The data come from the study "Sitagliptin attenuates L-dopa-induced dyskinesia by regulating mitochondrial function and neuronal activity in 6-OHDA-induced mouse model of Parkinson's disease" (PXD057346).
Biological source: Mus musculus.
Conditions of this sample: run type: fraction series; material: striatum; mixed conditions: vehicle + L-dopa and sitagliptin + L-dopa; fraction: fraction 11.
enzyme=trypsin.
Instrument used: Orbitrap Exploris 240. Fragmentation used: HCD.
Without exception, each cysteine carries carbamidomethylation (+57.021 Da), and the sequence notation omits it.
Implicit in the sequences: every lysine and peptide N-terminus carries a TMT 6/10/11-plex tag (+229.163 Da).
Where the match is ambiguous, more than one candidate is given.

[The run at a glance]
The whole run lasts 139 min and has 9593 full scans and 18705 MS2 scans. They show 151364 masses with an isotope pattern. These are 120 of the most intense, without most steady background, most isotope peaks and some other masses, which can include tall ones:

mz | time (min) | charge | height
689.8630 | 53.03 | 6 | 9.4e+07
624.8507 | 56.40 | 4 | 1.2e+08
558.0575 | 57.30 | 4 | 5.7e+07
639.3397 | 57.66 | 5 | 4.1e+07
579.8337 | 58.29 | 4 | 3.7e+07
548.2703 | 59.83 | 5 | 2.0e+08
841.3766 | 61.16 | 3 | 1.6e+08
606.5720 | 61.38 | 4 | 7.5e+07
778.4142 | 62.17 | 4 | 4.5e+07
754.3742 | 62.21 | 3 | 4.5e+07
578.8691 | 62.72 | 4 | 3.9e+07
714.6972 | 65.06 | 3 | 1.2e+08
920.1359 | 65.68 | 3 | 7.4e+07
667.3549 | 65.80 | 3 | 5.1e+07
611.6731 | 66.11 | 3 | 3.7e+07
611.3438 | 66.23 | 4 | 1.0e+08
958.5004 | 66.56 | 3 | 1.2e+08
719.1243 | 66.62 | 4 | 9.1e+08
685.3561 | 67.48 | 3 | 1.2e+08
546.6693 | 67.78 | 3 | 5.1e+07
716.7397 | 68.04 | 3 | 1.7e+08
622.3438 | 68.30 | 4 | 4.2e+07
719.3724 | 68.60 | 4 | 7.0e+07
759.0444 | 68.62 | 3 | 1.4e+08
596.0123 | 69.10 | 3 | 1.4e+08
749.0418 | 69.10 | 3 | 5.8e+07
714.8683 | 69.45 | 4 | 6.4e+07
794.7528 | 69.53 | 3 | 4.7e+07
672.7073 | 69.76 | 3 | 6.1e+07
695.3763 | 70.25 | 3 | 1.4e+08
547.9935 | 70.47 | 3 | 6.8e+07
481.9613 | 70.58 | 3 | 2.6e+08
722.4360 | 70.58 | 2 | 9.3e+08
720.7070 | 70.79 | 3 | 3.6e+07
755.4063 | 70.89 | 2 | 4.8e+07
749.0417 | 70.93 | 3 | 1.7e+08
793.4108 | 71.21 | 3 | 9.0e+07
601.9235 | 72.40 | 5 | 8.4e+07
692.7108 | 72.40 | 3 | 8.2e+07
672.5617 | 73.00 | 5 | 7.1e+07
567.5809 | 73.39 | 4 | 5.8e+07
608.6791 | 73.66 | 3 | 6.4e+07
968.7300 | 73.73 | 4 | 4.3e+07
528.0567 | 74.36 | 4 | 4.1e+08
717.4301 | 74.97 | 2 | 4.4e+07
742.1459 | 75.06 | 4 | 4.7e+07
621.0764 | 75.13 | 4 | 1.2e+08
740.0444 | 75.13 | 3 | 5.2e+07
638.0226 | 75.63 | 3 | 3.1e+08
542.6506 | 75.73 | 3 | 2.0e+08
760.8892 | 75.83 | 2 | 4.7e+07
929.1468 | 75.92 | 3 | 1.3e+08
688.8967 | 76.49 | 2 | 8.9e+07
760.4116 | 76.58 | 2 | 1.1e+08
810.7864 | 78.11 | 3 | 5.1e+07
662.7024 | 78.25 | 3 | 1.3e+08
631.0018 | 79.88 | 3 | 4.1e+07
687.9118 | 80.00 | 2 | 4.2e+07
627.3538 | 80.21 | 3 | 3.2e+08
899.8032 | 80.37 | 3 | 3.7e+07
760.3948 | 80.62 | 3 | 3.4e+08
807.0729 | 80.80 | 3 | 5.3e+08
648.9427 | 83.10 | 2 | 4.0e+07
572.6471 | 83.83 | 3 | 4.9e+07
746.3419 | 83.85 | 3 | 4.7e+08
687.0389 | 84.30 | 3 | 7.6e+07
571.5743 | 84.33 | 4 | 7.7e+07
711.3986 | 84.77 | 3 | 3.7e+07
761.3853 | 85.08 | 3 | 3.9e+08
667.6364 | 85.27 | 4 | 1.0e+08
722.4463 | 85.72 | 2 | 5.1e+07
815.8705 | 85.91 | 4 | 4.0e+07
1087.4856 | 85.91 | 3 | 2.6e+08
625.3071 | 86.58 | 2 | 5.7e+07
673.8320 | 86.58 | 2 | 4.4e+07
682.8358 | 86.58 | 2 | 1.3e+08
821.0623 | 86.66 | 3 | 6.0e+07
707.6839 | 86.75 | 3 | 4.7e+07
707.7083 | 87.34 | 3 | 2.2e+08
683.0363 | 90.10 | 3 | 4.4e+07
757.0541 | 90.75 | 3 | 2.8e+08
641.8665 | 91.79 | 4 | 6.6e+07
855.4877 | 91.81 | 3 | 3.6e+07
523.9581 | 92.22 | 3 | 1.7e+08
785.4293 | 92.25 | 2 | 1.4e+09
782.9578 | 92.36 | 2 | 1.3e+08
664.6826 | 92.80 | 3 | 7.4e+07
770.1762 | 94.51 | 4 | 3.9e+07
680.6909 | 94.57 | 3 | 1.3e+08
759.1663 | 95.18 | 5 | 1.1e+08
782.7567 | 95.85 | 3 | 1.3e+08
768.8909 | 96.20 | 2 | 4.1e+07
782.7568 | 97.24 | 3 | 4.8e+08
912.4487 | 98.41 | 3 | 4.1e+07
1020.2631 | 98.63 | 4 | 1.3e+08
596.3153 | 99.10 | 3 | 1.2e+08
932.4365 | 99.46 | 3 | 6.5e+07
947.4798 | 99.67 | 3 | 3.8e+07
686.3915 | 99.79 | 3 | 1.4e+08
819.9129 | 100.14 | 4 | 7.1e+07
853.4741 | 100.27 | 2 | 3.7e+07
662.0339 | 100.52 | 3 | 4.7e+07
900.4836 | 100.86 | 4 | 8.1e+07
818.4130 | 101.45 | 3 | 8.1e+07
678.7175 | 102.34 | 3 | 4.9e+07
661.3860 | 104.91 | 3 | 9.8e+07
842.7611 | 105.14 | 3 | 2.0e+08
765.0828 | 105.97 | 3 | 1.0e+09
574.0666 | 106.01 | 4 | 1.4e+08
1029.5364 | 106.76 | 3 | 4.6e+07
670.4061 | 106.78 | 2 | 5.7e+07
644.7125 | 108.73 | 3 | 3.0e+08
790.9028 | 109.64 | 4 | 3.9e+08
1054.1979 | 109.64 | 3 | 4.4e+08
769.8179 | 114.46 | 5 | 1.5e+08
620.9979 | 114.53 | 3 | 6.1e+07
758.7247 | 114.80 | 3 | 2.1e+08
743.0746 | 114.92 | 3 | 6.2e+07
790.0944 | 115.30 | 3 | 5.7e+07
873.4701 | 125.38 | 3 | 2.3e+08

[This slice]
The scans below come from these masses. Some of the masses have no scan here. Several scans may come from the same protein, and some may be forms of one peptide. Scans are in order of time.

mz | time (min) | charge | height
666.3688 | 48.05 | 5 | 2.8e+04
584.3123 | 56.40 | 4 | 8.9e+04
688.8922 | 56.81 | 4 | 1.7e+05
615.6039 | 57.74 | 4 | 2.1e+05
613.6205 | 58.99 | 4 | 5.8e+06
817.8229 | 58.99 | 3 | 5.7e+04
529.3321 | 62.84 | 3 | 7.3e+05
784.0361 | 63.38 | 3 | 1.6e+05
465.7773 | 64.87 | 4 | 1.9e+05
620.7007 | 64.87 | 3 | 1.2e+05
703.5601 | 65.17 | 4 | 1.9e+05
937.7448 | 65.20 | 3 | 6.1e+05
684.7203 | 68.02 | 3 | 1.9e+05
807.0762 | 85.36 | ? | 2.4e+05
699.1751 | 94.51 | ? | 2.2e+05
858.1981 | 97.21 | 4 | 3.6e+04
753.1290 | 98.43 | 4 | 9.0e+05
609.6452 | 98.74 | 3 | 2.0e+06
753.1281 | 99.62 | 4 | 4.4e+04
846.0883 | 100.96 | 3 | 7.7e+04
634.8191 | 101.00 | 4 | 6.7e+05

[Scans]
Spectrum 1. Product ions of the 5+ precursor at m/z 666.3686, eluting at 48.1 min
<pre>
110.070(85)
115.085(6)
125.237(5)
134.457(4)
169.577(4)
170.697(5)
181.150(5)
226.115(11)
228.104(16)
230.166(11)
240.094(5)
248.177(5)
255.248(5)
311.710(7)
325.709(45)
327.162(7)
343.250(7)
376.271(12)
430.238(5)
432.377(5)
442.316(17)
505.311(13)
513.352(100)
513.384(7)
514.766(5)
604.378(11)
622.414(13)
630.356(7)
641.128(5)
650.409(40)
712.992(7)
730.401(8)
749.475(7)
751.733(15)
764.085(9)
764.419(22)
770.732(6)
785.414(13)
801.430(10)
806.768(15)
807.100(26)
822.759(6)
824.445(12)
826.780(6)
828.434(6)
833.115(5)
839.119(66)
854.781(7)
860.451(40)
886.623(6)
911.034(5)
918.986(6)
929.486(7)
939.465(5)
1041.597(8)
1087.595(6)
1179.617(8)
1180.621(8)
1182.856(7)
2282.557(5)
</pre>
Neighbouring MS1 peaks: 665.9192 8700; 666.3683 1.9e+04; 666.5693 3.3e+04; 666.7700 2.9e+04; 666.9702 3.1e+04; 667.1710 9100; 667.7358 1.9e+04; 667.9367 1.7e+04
Explained peaks:
ion	m/z
y(1)	376.271
y(2)	505.311
y(3)	604.378
y(18)+++	751.733
y(19)+++	785.414
y(21)+++	860.451
b(1)	343.250
b(2)	442.316
b(3)	513.352
b(4)	650.409
b(4)++	325.709
b(5)	749.475
b(21)+++	826.780
y(8)-CH4SO	1041.597
y(8)-H2O	1087.595
a(4)	622.414
internal PQ	226.115
internal PQT	327.162
immonium H	110.070
intact tag	230.166
First choice: IVAHVPQTPVRPETPNRTPSAM[Oxidation]VVEK (confidence 90%)

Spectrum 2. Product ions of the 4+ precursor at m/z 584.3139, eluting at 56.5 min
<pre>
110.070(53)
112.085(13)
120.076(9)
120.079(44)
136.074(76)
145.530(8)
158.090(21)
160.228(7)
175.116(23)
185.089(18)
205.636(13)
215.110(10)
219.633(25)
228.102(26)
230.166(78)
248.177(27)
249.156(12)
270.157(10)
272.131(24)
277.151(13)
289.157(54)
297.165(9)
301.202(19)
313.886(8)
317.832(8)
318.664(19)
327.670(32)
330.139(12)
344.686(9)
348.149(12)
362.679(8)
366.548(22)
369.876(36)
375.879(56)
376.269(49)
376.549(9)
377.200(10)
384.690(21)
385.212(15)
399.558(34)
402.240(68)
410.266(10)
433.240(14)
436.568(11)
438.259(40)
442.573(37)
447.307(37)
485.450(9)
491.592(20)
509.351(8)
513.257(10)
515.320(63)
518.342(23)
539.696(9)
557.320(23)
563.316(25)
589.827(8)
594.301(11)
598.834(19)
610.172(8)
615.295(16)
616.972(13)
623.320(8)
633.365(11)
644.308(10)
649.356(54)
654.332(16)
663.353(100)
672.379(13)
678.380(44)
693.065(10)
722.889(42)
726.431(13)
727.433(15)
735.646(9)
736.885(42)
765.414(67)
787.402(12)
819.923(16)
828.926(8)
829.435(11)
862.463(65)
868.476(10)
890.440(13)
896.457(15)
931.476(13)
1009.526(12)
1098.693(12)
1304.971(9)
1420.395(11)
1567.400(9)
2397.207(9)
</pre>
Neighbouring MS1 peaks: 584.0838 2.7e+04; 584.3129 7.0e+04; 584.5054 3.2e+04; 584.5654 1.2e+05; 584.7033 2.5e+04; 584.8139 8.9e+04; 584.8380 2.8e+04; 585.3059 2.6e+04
Explained peaks:
ion	m/z
y(1)	175.116
y(3)	289.157
y(4)	402.240
y(5)	515.320
y(6)	678.380
y(7)	765.414
y(8)	862.463
y(9)	1009.526
b(1)	301.202
b(2)	438.259
b(2)++	219.633
b(3)++	270.157
b(4)	654.332
b(4)++	327.670
b(5)++	384.690
b(6)++	563.316
b(6)+++	375.879
b(7)++	598.834
b(7)+++	399.558
b(8)++	663.353
b(8)+++	442.573
b(9)++	736.885
b(9)+++	491.592
b(11)++	828.926
y(1)-NH3	158.090
y(2)-NH3	215.110
y(3)-NH3	272.131
y(4)-NH3	385.212
b(4)-H2O++	318.664
b(7)-H2O++	589.827
b(11)-H2O++	819.923
a(2)	410.266
internal PS	185.089
internal YL-CO	249.156
internal YL	277.151
internal AEF-H2O	330.139
internal AEF	348.149
internal NKAE	672.379
immonium H	110.070
immonium R-NH3	112.085
immonium F	120.079
immonium Y	136.074
intact tag	230.166
b(11)++ iso1	829.435
First choice: AHTDNKAEFPSYLLGGR (confidence 99%)

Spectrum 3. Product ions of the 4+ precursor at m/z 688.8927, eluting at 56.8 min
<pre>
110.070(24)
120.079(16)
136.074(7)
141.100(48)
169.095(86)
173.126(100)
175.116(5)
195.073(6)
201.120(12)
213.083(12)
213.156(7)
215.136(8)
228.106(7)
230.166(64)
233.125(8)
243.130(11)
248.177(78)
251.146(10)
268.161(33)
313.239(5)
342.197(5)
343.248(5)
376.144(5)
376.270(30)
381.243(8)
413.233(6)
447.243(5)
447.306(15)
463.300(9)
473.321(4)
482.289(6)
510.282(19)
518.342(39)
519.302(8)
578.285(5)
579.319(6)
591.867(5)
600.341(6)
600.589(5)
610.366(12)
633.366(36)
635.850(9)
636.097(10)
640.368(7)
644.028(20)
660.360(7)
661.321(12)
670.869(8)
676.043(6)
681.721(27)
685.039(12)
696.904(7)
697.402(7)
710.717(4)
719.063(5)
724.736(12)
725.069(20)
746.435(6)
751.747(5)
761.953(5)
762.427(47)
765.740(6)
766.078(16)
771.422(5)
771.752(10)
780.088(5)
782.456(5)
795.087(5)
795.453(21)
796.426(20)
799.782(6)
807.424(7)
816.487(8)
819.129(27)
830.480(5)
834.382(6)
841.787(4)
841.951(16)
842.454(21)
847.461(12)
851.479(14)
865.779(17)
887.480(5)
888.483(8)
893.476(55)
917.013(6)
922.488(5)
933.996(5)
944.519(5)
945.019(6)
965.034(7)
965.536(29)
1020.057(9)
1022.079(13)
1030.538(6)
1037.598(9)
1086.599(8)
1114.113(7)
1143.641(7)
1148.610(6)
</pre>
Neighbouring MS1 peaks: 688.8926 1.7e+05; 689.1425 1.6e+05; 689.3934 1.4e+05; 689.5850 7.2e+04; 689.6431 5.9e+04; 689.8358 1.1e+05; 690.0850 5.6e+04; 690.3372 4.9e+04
Explained peaks:
ion	m/z
y(1)	376.270
y(2)	447.306
y(3)	518.342
y(4)	633.366
y(5)	796.426
y(6)	893.476
y(6)++	447.243
y(7)	1030.538
y(15)+++	719.063
y(11)-H2O++	841.951
y(11)-NH3++	842.454
y(14)-NH3++	1020.057
immonium H	110.070
immonium Y	136.074
intact tag	230.166
First choice: SIPAVLEIPSKEHPYDAAK (confidence 90%)

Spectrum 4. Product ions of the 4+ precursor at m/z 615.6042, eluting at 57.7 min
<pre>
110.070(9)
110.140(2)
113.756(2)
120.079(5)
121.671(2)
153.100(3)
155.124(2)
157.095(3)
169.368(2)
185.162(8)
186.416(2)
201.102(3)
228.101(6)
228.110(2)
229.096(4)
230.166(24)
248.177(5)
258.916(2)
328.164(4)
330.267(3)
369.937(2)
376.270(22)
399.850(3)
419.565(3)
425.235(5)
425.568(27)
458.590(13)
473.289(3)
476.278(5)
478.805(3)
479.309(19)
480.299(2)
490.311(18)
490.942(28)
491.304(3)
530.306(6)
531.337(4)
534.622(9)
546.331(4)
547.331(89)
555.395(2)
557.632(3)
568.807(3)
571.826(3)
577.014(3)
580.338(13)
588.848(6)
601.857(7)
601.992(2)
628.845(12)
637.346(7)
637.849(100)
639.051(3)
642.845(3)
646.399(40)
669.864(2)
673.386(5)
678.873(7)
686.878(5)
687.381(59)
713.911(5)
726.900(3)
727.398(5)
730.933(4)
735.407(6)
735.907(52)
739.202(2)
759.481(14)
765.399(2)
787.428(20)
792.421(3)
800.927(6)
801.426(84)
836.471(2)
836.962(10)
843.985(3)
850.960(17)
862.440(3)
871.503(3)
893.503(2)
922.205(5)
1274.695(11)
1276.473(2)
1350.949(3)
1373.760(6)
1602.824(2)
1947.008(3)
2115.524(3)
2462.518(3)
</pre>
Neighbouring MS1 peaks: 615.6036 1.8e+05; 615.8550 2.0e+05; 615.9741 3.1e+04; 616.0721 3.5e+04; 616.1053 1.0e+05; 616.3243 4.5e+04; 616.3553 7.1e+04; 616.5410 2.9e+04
Explained peaks:
ion	m/z
y(1)	376.270
y(2)	490.311
y(3)	547.331
y(4)	646.399
y(5)	759.481
b(4)++	479.309
b(6)++	580.338
b(7)	1274.695
b(7)++	637.849
b(7)+++	425.568
b(8)	1373.760
b(8)++	687.381
b(8)+++	458.590
b(9)++	735.907
b(9)+++	490.942
b(10)++	801.426
b(10)+++	534.622
b(11)++	850.960
y(2)-NH3	473.289
y(3)-NH3	530.306
b(6)-NH3++	571.826
b(7)-H2O++	628.845
b(8)-NH3++	678.873
b(9)-H2O++	726.900
b(9)-NH3++	727.398
b(10)-H2O++	792.421
internal VG	157.095
internal PM-CO	201.102
internal PM	229.096
internal VPM	328.164
intact tag	230.166
First choice: RVKDSDDVPMVLVGNK (confidence 99%)

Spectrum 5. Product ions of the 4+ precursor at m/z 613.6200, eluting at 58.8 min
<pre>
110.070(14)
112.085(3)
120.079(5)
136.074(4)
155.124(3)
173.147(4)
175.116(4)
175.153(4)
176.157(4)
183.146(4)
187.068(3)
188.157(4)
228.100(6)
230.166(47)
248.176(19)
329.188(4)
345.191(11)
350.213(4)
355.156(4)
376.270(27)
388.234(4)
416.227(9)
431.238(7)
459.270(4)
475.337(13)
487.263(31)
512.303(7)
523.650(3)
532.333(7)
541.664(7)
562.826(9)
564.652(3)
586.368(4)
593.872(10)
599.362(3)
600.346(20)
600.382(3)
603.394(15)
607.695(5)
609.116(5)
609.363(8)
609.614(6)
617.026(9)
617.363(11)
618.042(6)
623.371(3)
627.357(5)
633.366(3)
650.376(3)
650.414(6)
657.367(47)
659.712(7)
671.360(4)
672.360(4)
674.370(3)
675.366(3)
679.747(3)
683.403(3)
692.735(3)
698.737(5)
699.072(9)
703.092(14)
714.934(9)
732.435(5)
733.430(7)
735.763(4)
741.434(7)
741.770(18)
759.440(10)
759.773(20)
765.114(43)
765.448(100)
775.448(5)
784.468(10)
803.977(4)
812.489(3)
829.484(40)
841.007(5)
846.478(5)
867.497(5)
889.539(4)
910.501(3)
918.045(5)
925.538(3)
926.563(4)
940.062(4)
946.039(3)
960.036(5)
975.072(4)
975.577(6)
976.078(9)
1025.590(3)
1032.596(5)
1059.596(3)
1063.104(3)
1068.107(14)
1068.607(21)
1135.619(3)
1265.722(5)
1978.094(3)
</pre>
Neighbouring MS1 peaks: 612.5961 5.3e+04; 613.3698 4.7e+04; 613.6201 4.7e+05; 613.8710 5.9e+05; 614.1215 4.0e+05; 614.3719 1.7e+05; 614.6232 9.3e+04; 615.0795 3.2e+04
Explained peaks:
ion	m/z
y(1)	376.270
y(2)	475.337
y(3)	603.394
y(4)	732.435
y(5)	829.484
y(6)++	593.872
y(7)++	650.414
y(8)++	714.934
y(12)++	926.563
y(12)+++	618.042
y(15)+++	703.092
b(1)	345.191
b(2)	416.227
b(3)	487.263
b(4)	600.346
b(5)	657.367
b(7)	867.497
b(8)++	512.303
b(10)	1265.722
b(10)++	633.366
b(11)+++	541.664
b(13)+++	617.026
b(14)+++	659.712
b(15)+++	692.735
y(3)-NH3	586.368
y(9)-NH3++	784.468
y(10)-NH3++	841.007
y(11)-NH3++	889.539
y(12)-NH3++	918.045
b(9)-NH3	1135.619
a(2)	388.234
a(3)	459.270
precursor-H2O++++	609.116
precursor-NH3++++	609.363
internal PEQ	355.156
internal ELK	600.382
immonium R-NH3	112.085
intact tag	230.166
precursor-NH3++++ iso1	609.614
b(13)+++ iso1	617.363
First choice: DAALGPIRELKPEQVK (confidence 99%)

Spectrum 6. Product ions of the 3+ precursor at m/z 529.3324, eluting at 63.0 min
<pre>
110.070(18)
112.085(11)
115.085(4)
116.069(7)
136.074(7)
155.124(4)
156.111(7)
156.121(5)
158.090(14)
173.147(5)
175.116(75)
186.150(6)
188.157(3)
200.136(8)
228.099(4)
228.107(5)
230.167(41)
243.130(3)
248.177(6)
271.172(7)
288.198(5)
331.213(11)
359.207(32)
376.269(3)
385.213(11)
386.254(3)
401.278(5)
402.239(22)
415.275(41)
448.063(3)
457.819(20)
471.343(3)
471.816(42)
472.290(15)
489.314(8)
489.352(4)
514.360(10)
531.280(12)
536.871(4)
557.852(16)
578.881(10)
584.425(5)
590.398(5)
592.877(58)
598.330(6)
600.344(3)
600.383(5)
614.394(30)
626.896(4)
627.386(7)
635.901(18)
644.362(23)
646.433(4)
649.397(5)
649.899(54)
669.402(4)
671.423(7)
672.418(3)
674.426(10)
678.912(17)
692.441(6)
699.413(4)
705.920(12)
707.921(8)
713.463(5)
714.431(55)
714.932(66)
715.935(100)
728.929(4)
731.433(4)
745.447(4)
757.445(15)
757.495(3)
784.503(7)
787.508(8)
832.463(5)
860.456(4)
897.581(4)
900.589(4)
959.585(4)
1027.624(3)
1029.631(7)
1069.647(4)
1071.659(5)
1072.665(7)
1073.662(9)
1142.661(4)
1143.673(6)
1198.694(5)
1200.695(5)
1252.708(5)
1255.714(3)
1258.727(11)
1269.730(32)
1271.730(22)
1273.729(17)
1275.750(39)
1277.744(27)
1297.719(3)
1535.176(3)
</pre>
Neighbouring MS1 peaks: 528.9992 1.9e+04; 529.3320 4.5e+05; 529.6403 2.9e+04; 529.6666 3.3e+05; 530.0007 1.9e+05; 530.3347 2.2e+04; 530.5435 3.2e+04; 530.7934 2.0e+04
Explained peaks:
ion	m/z
y(1)	175.116
y(2)	288.198
y(3)	402.239
y(4)	531.280
y(5)	644.362
y(6)	757.445
y(7)++	557.852
y(8)++	614.394
b(1)	359.207
b(2)	472.290
b(3)++	415.275
b(4)++	471.816
b(6)++	592.877
b(7)++	649.899
y(1)-NH3	158.090
y(2)-NH3	271.172
y(3)-NH3	385.213
a(1)	331.213
internal IKI	584.425
internal KILE	713.463
immonium R-NH3	112.085
intact tag	230.167
First choice: EIKILENLR (confidence 99%)

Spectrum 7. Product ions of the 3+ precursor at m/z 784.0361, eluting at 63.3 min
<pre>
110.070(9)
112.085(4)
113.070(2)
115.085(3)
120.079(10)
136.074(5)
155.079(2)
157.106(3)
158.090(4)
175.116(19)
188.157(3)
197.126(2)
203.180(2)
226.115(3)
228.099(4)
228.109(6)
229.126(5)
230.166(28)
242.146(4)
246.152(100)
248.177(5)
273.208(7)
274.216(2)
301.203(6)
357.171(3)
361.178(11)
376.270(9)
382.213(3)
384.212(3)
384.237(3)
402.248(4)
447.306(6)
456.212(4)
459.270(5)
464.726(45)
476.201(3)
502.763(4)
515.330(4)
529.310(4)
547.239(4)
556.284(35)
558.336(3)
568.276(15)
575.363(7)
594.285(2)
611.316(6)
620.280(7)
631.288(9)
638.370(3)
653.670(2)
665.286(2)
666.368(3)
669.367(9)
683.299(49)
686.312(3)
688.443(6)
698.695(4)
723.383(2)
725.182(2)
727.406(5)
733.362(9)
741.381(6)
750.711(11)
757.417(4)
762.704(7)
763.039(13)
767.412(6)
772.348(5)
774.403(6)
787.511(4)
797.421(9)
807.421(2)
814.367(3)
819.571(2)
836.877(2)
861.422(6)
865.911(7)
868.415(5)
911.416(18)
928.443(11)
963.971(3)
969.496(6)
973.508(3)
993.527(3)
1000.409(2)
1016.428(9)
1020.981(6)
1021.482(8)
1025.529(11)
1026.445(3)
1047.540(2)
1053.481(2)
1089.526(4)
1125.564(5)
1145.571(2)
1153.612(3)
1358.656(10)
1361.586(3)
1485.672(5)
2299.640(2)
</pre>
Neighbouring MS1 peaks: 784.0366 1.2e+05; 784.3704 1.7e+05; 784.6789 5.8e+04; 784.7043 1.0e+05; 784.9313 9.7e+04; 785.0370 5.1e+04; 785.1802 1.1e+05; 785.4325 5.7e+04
Explained peaks:
ion	m/z
y(1)	175.116
y(2)	246.152
y(3)	361.178
y(4)	476.201
y(5)	547.239
y(8)	928.443
y(8)++	464.726
y(11)++	631.288
y(15)++	865.911
b(1)	301.203
b(4)	620.280
b(5)	733.362
b(6)	861.422
b(8)	1089.526
y(1)-H2O	157.106
y(1)-NH3	158.090
y(2)-NH3	229.126
y(6)-NH3	686.312
y(7)-NH3	814.367
y(8)-NH3	911.416
y(8)-NH3++	456.212
y(9)-NH3	1026.445
b(2)-CH4SO	384.237
b(4)-CH4SO	556.284
b(5)-CH4SO	669.367
b(6)-CH4SO	797.421
b(8)-CH4SO	1025.529
b(11)-CH4SO	1358.656
a(1)	273.208
precursor-CH4SO+++	762.704
internal N[Deamidated]LQ	357.171
internal PQR	382.213
internal PQRAD	568.276
internal PQRADD	683.299
immonium R-NH3	112.085
immonium F	120.079
intact tag	230.166
precursor-CH4SO+++ iso1	763.039
First choice: AM[Oxidation]GN[Deamidated]LQIDFADPQRADDAR (confidence 95%)

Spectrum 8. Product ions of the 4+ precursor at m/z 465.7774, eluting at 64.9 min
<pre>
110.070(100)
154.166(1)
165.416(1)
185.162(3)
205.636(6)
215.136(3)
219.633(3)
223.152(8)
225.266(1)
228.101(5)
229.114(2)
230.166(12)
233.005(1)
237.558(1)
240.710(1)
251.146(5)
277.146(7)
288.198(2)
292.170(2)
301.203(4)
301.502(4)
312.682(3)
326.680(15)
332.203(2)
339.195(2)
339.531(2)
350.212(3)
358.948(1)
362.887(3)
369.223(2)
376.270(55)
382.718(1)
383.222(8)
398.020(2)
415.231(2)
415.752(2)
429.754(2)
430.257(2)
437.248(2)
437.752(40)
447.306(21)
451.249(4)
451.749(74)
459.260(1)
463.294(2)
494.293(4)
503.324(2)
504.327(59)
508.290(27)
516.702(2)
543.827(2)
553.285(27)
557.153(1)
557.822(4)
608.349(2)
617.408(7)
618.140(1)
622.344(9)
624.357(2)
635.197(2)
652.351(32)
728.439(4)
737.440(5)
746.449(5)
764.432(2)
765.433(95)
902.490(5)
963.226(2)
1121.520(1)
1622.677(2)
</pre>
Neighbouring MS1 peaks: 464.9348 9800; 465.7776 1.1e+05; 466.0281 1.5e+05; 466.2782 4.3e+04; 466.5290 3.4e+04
Explained peaks:
ion	m/z
y(1)	376.270
y(2)	447.306
y(3)	504.327
y(4)	617.408
y(5)	746.449
b(1)	301.203
b(2)++	219.633
b(3)	553.285
b(3)++	277.146
b(4)	652.351
b(4)++	326.680
b(5)	765.433
b(5)++	383.222
b(6)	902.490
b(6)++	451.749
b(6)+++	301.502
b(7)++	508.290
b(7)+++	339.195
b(8)++	557.822
b(9)++	622.344
b(9)+++	415.231
y(5)-H2O	728.439
a(4)	624.357
a(5)	737.440
internal LH-CO	223.152
internal VE	229.114
internal LH	251.146
internal VLH	350.212
internal VLHL	463.294
immonium H	110.070
intact tag	230.166
b(7)+++ iso1	339.531
First choice: AHDVLHLVELGAK (confidence 99%)

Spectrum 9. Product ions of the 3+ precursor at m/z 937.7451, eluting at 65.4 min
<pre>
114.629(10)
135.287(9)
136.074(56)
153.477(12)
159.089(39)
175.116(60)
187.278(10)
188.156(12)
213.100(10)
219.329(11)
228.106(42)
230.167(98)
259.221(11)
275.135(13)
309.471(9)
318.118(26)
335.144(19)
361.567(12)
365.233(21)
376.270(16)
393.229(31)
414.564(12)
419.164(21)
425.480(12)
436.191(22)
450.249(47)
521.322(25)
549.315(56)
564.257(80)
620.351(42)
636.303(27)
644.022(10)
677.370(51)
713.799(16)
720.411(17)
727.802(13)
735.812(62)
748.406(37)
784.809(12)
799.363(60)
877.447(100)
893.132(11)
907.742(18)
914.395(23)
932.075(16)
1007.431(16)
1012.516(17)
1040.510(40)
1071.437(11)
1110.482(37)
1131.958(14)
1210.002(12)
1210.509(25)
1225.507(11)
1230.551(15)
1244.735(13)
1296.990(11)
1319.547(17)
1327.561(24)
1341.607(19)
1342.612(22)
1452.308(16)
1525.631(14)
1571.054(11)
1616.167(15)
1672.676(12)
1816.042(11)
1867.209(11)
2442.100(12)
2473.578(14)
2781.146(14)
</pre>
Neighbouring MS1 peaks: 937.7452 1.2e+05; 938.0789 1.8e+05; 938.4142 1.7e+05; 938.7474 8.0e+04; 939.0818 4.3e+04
Explained peaks:
ion	m/z
y(1)	175.116
y(2)	335.144
y(3)	436.191
y(5)	636.303
y(6)	799.363
y(7)	914.395
y(9)++	564.257
y(12)++	735.812
y(19)++	1131.958
y(21)++	1210.002
b(1)	393.229
b(2)	450.249
b(3)	549.315
b(4)	620.351
b(5)	677.370
b(6)	748.406
b(7)	877.447
b(8)	1040.510
b(10)	1341.607
y(2)-NH3	318.118
y(3)-NH3	419.164
y(9)-NH3	1110.482
y(10)-NH3	1225.507
y(13)-NH3++	784.809
a(1)	365.233
a(3)	521.322
a(6)	720.411
a(8)	1012.516
precursor-NH3+++	932.075
immonium Y	136.074
immonium W	159.089
intact tag	230.167
y(21)++ iso1	1210.509
b(10) iso1	1342.612
First choice: YGVAGAEYWDNNDGRDYSLTCR (confidence 99%)

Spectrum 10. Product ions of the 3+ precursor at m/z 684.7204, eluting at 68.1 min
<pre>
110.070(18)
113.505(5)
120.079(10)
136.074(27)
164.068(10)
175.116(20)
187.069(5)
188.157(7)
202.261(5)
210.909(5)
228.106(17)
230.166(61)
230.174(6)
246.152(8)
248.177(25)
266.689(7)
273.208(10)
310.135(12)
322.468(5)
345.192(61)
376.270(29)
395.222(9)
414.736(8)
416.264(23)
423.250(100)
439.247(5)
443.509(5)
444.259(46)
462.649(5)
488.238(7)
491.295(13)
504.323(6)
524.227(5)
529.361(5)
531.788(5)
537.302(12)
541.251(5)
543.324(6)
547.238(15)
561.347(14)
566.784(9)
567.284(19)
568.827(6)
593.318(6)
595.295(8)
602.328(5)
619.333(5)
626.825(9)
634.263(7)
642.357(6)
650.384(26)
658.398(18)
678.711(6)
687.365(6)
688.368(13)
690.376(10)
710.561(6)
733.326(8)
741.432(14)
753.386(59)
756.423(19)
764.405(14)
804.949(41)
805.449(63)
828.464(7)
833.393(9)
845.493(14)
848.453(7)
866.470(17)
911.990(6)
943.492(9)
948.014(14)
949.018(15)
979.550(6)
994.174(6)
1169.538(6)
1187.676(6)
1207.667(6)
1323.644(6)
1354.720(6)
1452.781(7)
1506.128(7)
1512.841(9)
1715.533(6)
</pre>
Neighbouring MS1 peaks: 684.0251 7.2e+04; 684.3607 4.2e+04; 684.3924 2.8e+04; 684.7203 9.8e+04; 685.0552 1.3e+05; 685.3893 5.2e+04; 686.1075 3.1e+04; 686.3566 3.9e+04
Explained peaks:
ion	m/z
y(1)	376.270
y(2)++	266.689
y(5)	845.493
y(5)++	423.250
y(7)++	537.302
y(9)++	650.384
y(11)++	756.423
y(12)++	804.949
b(1)	345.192
b(2)	444.259
b(5)	753.386
b(6)	866.470
b(7)	979.550
b(9)	1207.667
y(4)-NH3	741.432
y(5)-NH3	828.464
y(5)-NH3++	414.736
y(6)-NH3	943.492
b(6)-H2O	848.453
a(2)	416.264
precursor-H2O+++	678.711
internal PPD	310.135
internal PDIL	439.247
intact tag	230.166
y(12)++ iso1	805.449
First choice: DVPPDILLDSPERK (confidence 99%)

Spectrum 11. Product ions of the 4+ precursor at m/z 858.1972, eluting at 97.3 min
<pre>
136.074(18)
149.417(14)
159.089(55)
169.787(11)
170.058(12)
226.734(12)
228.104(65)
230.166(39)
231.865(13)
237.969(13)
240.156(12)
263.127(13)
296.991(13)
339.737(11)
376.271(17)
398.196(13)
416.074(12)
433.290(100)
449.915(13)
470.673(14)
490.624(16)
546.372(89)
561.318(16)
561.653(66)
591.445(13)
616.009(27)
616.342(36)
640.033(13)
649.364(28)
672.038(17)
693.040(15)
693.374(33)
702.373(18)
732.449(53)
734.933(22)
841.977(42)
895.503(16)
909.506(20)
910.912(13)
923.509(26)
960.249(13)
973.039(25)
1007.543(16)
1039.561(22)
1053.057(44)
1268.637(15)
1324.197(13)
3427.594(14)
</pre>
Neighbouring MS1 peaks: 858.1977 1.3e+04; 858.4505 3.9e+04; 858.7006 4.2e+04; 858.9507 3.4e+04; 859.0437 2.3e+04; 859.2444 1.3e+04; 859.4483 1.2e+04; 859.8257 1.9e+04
Explained peaks:
ion	m/z
y(1)	376.271
y(2)	433.290
y(3)	546.372
y(4)	732.449
y(5)	895.503
b(6)++	734.933
b(8)++	841.977
b(8)+++	561.653
b(9)++	923.509
b(9)+++	616.009
b(10)++	973.039
b(11)++	1053.057
b(11)+++	702.373
immonium Y	136.074
immonium W	159.089
intact tag	230.166
b(9)+++ iso1	616.342
First choice: DKFFKDVDYVCISDN[Deamidated]YWLGK (confidence 80%); or DKFFKDVDYVCISDNYWLGK picked at isotope +1 (confidence 10%)
The extra dalton could be deamidation or an isotope peak.

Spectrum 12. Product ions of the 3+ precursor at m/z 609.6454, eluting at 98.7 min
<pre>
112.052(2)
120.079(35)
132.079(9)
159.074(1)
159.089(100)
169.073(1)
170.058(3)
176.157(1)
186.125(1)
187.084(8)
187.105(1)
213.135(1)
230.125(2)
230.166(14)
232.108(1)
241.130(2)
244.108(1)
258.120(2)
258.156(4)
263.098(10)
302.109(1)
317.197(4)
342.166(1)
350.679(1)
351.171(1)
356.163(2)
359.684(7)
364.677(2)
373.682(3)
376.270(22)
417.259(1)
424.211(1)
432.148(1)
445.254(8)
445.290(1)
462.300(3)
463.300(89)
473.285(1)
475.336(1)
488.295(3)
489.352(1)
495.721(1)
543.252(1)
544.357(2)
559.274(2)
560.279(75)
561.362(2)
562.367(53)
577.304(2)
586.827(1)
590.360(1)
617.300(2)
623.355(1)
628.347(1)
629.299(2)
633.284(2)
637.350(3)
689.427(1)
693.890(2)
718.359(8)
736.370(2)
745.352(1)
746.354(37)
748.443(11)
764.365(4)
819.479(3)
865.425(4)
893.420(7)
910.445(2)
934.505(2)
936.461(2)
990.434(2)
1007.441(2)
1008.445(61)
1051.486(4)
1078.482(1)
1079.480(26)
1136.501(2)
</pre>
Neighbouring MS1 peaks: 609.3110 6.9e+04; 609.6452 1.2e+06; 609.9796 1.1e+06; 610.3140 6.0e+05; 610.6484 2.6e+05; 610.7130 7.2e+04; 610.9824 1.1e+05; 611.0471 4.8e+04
Explained peaks:
ion	m/z
y(1)	376.270
y(2)	463.300
y(3)	562.367
y(4)	748.443
y(5)	819.479
y(6)	934.505
b(1)	317.197
b(2)	445.254
b(3)	560.279
b(4)	746.354
b(5)	893.420
b(6)	1008.445
b(7)	1079.480
y(2)-H2O	445.290
y(3)-H2O	544.357
b(3)-NH3	543.252
b(6)-H2O	990.434
a(2)	417.259
a(4)	718.359
a(5)	865.425
a(7)	1051.486
internal VS	187.105
internal AW-CO	230.125
internal AW	258.120
internal FD	263.098
internal DW	302.109
immonium F	120.079
immonium W	159.089
intact tag	230.166
First choice: SQDWFDAWVSK (confidence 99%)

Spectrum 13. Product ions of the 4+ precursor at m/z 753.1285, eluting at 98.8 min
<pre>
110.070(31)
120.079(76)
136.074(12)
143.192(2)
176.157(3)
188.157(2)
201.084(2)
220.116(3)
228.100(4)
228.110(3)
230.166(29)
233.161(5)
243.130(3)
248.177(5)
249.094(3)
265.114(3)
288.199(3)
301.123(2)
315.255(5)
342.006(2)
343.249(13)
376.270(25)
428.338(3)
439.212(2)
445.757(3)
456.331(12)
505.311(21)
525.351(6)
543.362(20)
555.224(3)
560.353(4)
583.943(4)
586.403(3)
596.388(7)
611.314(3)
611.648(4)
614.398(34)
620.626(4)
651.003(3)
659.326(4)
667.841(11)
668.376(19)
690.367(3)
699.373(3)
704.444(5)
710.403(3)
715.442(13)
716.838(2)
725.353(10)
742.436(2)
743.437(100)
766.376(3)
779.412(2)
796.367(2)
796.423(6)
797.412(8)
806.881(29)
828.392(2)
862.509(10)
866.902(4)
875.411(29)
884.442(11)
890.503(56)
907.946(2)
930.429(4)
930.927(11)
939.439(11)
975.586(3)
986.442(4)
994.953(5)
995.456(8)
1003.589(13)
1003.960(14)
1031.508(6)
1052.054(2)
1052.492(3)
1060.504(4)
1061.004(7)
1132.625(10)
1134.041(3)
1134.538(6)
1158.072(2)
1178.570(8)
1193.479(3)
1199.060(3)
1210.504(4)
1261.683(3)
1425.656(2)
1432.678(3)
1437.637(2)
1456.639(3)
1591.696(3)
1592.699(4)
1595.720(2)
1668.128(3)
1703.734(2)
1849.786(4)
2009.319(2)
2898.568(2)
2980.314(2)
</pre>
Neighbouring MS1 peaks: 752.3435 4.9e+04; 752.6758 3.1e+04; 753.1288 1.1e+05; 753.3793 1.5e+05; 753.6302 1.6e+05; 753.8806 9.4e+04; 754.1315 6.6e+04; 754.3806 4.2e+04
Explained peaks:
ion	m/z
y(1)	376.270
y(2)	505.311
y(3)	668.376
y(4)	797.412
y(5)	884.442
y(6)	1031.508
y(7)	1178.570
y(8)++	667.841
y(9)++	725.353
y(10)++	806.881
y(11)++	875.411
y(11)+++	583.943
y(12)++	939.439
y(13)++	1003.960
y(14)++	1060.504
y(15)++	1134.041
b(1)	343.249
b(2)	456.331
b(3)	543.362
b(4)	614.398
b(5)	743.437
b(6)	890.503
b(7)	1003.589
b(8)	1132.625
b(10)++	699.373
b(13)+++	611.314
y(8)-NH3++	659.326
y(9)-NH3	1432.678
y(9)-NH3++	716.838
y(10)-NH3	1595.720
y(11)-NH3++	866.902
y(12)-H2O++	930.429
y(12)-NH3++	930.927
y(13)-H2O++	994.953
y(13)-NH3++	995.456
b(3)-H2O	525.351
b(4)-H2O	596.388
b(10)-H2O++	690.367
b(13)-NH3++	907.946
a(1)	315.255
a(2)	428.338
a(4)	586.403
a(5)	715.442
a(6)	862.509
a(7)	975.586
internal AE	201.084
internal LE	243.130
internal HY	301.123
immonium H	110.070
immonium F	120.079
immonium Y	136.074
intact tag	230.166
b(13)+++ iso1	611.648
y(14)++ iso1	1061.004
y(15)++ iso1	1134.538
First choice: LLSAEFLEQHYDRFFSEYEK (confidence 99%)

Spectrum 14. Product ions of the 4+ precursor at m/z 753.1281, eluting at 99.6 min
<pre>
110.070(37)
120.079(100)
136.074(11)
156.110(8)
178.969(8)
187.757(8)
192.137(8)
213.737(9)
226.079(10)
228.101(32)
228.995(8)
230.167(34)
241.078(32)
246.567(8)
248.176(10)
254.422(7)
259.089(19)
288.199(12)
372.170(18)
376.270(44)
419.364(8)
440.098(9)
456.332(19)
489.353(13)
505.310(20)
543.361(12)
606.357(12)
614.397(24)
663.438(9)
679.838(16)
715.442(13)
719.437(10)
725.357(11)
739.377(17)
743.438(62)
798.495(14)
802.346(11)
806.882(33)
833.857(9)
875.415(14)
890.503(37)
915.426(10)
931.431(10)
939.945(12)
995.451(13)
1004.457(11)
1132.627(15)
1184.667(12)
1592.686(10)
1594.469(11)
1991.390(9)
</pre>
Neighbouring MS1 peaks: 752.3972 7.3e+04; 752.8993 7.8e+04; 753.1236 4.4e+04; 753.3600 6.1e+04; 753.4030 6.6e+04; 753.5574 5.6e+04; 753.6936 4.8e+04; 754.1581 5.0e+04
Same precursor as scan 13. Shared peaks include scan 13's b(5), b(6), b(8), y(1), y(2), y(9)++, y(10)++ and y(11)++.
Explained peaks:
ion	m/z
y(1)	376.270
y(2)	505.310
y(9)++	725.357
y(10)++	806.882
y(11)++	875.415
b(2)	456.332
b(3)	543.361
b(4)	614.397
b(5)	743.438
b(6)	890.503
b(8)	1132.627
y(13)-NH3++	995.451
a(5)	715.442
immonium H	110.070
immonium F	120.079
immonium Y	136.074
intact tag	230.167
First choice: LLSAEFLEQHYDRFFSEYEK (confidence 99%)

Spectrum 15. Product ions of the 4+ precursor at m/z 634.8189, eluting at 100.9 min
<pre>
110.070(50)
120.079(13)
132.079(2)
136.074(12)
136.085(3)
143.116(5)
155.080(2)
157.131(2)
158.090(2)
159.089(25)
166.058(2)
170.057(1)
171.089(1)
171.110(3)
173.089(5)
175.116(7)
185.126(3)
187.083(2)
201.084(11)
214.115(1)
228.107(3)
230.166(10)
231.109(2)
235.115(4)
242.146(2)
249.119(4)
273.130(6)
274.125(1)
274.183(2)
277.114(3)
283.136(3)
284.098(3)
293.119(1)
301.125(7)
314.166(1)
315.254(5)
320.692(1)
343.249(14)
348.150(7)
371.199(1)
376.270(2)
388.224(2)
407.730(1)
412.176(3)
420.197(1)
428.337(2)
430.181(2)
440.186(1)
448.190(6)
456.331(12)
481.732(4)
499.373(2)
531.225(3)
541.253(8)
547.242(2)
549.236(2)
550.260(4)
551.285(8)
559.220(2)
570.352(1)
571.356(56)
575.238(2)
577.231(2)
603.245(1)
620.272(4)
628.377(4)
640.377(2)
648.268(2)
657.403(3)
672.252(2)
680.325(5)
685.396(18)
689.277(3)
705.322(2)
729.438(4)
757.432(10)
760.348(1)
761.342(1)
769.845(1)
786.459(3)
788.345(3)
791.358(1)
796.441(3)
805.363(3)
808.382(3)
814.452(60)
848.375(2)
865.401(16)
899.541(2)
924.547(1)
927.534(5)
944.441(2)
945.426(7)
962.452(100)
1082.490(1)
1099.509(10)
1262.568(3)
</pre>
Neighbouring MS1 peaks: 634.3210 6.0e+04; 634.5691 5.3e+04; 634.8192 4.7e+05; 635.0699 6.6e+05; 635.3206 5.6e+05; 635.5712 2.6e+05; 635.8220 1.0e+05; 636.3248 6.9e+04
Explained peaks:
ion	m/z
y(1)	175.116
y(2)	274.183
y(3)	388.224
y(4)	551.285
y(5)	680.325
y(6)	808.382
y(7)	865.401
y(8)	962.452
y(8)++	481.732
y(9)	1099.509
y(9)++	550.260
y(10)	1262.568
y(11)++	705.322
y(12)++	769.845
y(13)++	805.363
b(1)	343.249
b(2)	456.331
b(3)	571.356
b(4)	757.432
b(5)	814.452
b(6)	927.534
y(1)-NH3	158.090
y(3)-NH3	371.199
y(6)-NH3	791.358
y(7)-NH3	848.375
y(8)-H2O	944.441
y(8)-NH3	945.426
y(9)-NH3	1082.490
y(9)-H2O++	541.253
b(5)-H2O	796.441
a(1)	315.254
a(2)	428.337
a(4)	729.438
a(5)	786.459
a(6)	899.541
internal GL-CO	143.116
internal PG	155.080
internal LA-CO	157.131
internal GL	171.110
internal AE-CO	173.089
internal LA	185.126
internal AE	201.084
internal NV	214.115
internal HP	235.115
internal GLA	242.146
internal EF-CO	249.119
internal YH-CO	273.130
internal EF	277.114
internal PGQ	283.136
internal YH	301.125
internal LAE	314.166
internal AEF	348.150
internal PGQE	412.176
internal FYH	448.190
internal PGQEY	575.238
internal EFYH	577.231
internal PGQEYN	689.277
immonium H	110.070
immonium F	120.079
immonium Y	136.074
immonium W	159.089
intact tag	230.166
First choice: LIDWGLAEFYHPGQEYNVR (confidence 99%)

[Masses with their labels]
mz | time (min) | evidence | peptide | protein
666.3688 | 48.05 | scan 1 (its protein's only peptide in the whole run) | IVAHVPQTPVRPETPNRTPSAM[Oxidation]VVEK | Taf3 (rests on one peptide)
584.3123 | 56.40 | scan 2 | AHTDNKAEFPSYLLGGR | Nipbl
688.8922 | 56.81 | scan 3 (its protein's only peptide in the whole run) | SIPAVLEIPSKEHPYDAAK | Atp6v1f (rests on one peptide)
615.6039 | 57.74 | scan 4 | RVKDSDDVPMVLVGNK | Hras (or a close relative)
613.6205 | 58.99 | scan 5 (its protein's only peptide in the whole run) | DAALGPIRELKPEQVK | Spast (rests on one peptide)
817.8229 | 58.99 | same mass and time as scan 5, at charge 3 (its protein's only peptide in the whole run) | DAALGPIRELKPEQVK | Spast (rests on one peptide)
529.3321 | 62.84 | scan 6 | EIKILENLR | Csnk2a1
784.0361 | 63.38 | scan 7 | AM[Oxidation]GN[Deamidated]LQIDFADPQRADDAR | Gnai2
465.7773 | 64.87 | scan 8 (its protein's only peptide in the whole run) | AHDVLHLVELGAK | Nudt18 (rests on one peptide)
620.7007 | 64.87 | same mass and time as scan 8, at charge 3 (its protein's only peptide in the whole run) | AHDVLHLVELGAK | Nudt18 (rests on one peptide)
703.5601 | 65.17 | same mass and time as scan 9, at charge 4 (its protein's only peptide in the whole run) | YGVAGAEYWDNNDGRDYSLTCR | Ppp1r3d (rests on one peptide)
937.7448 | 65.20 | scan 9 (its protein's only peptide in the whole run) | YGVAGAEYWDNNDGRDYSLTCR | Ppp1r3d (rests on one peptide)
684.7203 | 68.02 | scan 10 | DVPPDILLDSPERK | Nipbl
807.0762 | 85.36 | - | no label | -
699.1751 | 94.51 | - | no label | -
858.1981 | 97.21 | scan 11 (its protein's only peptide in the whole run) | DKFFKDVDYVCISDN[Deamidated]YWLGK (uncertain) | Cndp2 (rests on one peptide)
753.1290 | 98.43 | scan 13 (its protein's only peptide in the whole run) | LLSAEFLEQHYDRFFSEYEK | Cab39 (rests on one peptide)
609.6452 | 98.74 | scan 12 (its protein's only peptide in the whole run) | SQDWFDAWVSK | Osbpl6 (rests on one peptide)
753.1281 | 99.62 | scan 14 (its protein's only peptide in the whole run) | LLSAEFLEQHYDRFFSEYEK | Cab39 (rests on one peptide)
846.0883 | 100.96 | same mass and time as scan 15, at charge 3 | LIDWGLAEFYHPGQEYNVR | Csnk2a1
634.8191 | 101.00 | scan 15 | LIDWGLAEFYHPGQEYNVR | Csnk2a1

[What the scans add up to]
- Scans 2 and 10: 2 peptides of Nipped-B-like protein (Nipbl, Q6KCD5). These scans cover residues 309-322 and 927-943 of its 2798 residues.
- Scans 6 and 15: 2 peptides of Casein kinase II subunit alpha (Csnk2a1, Q60737). These scans cover residues 81-89 and 173-191 of its 391 residues.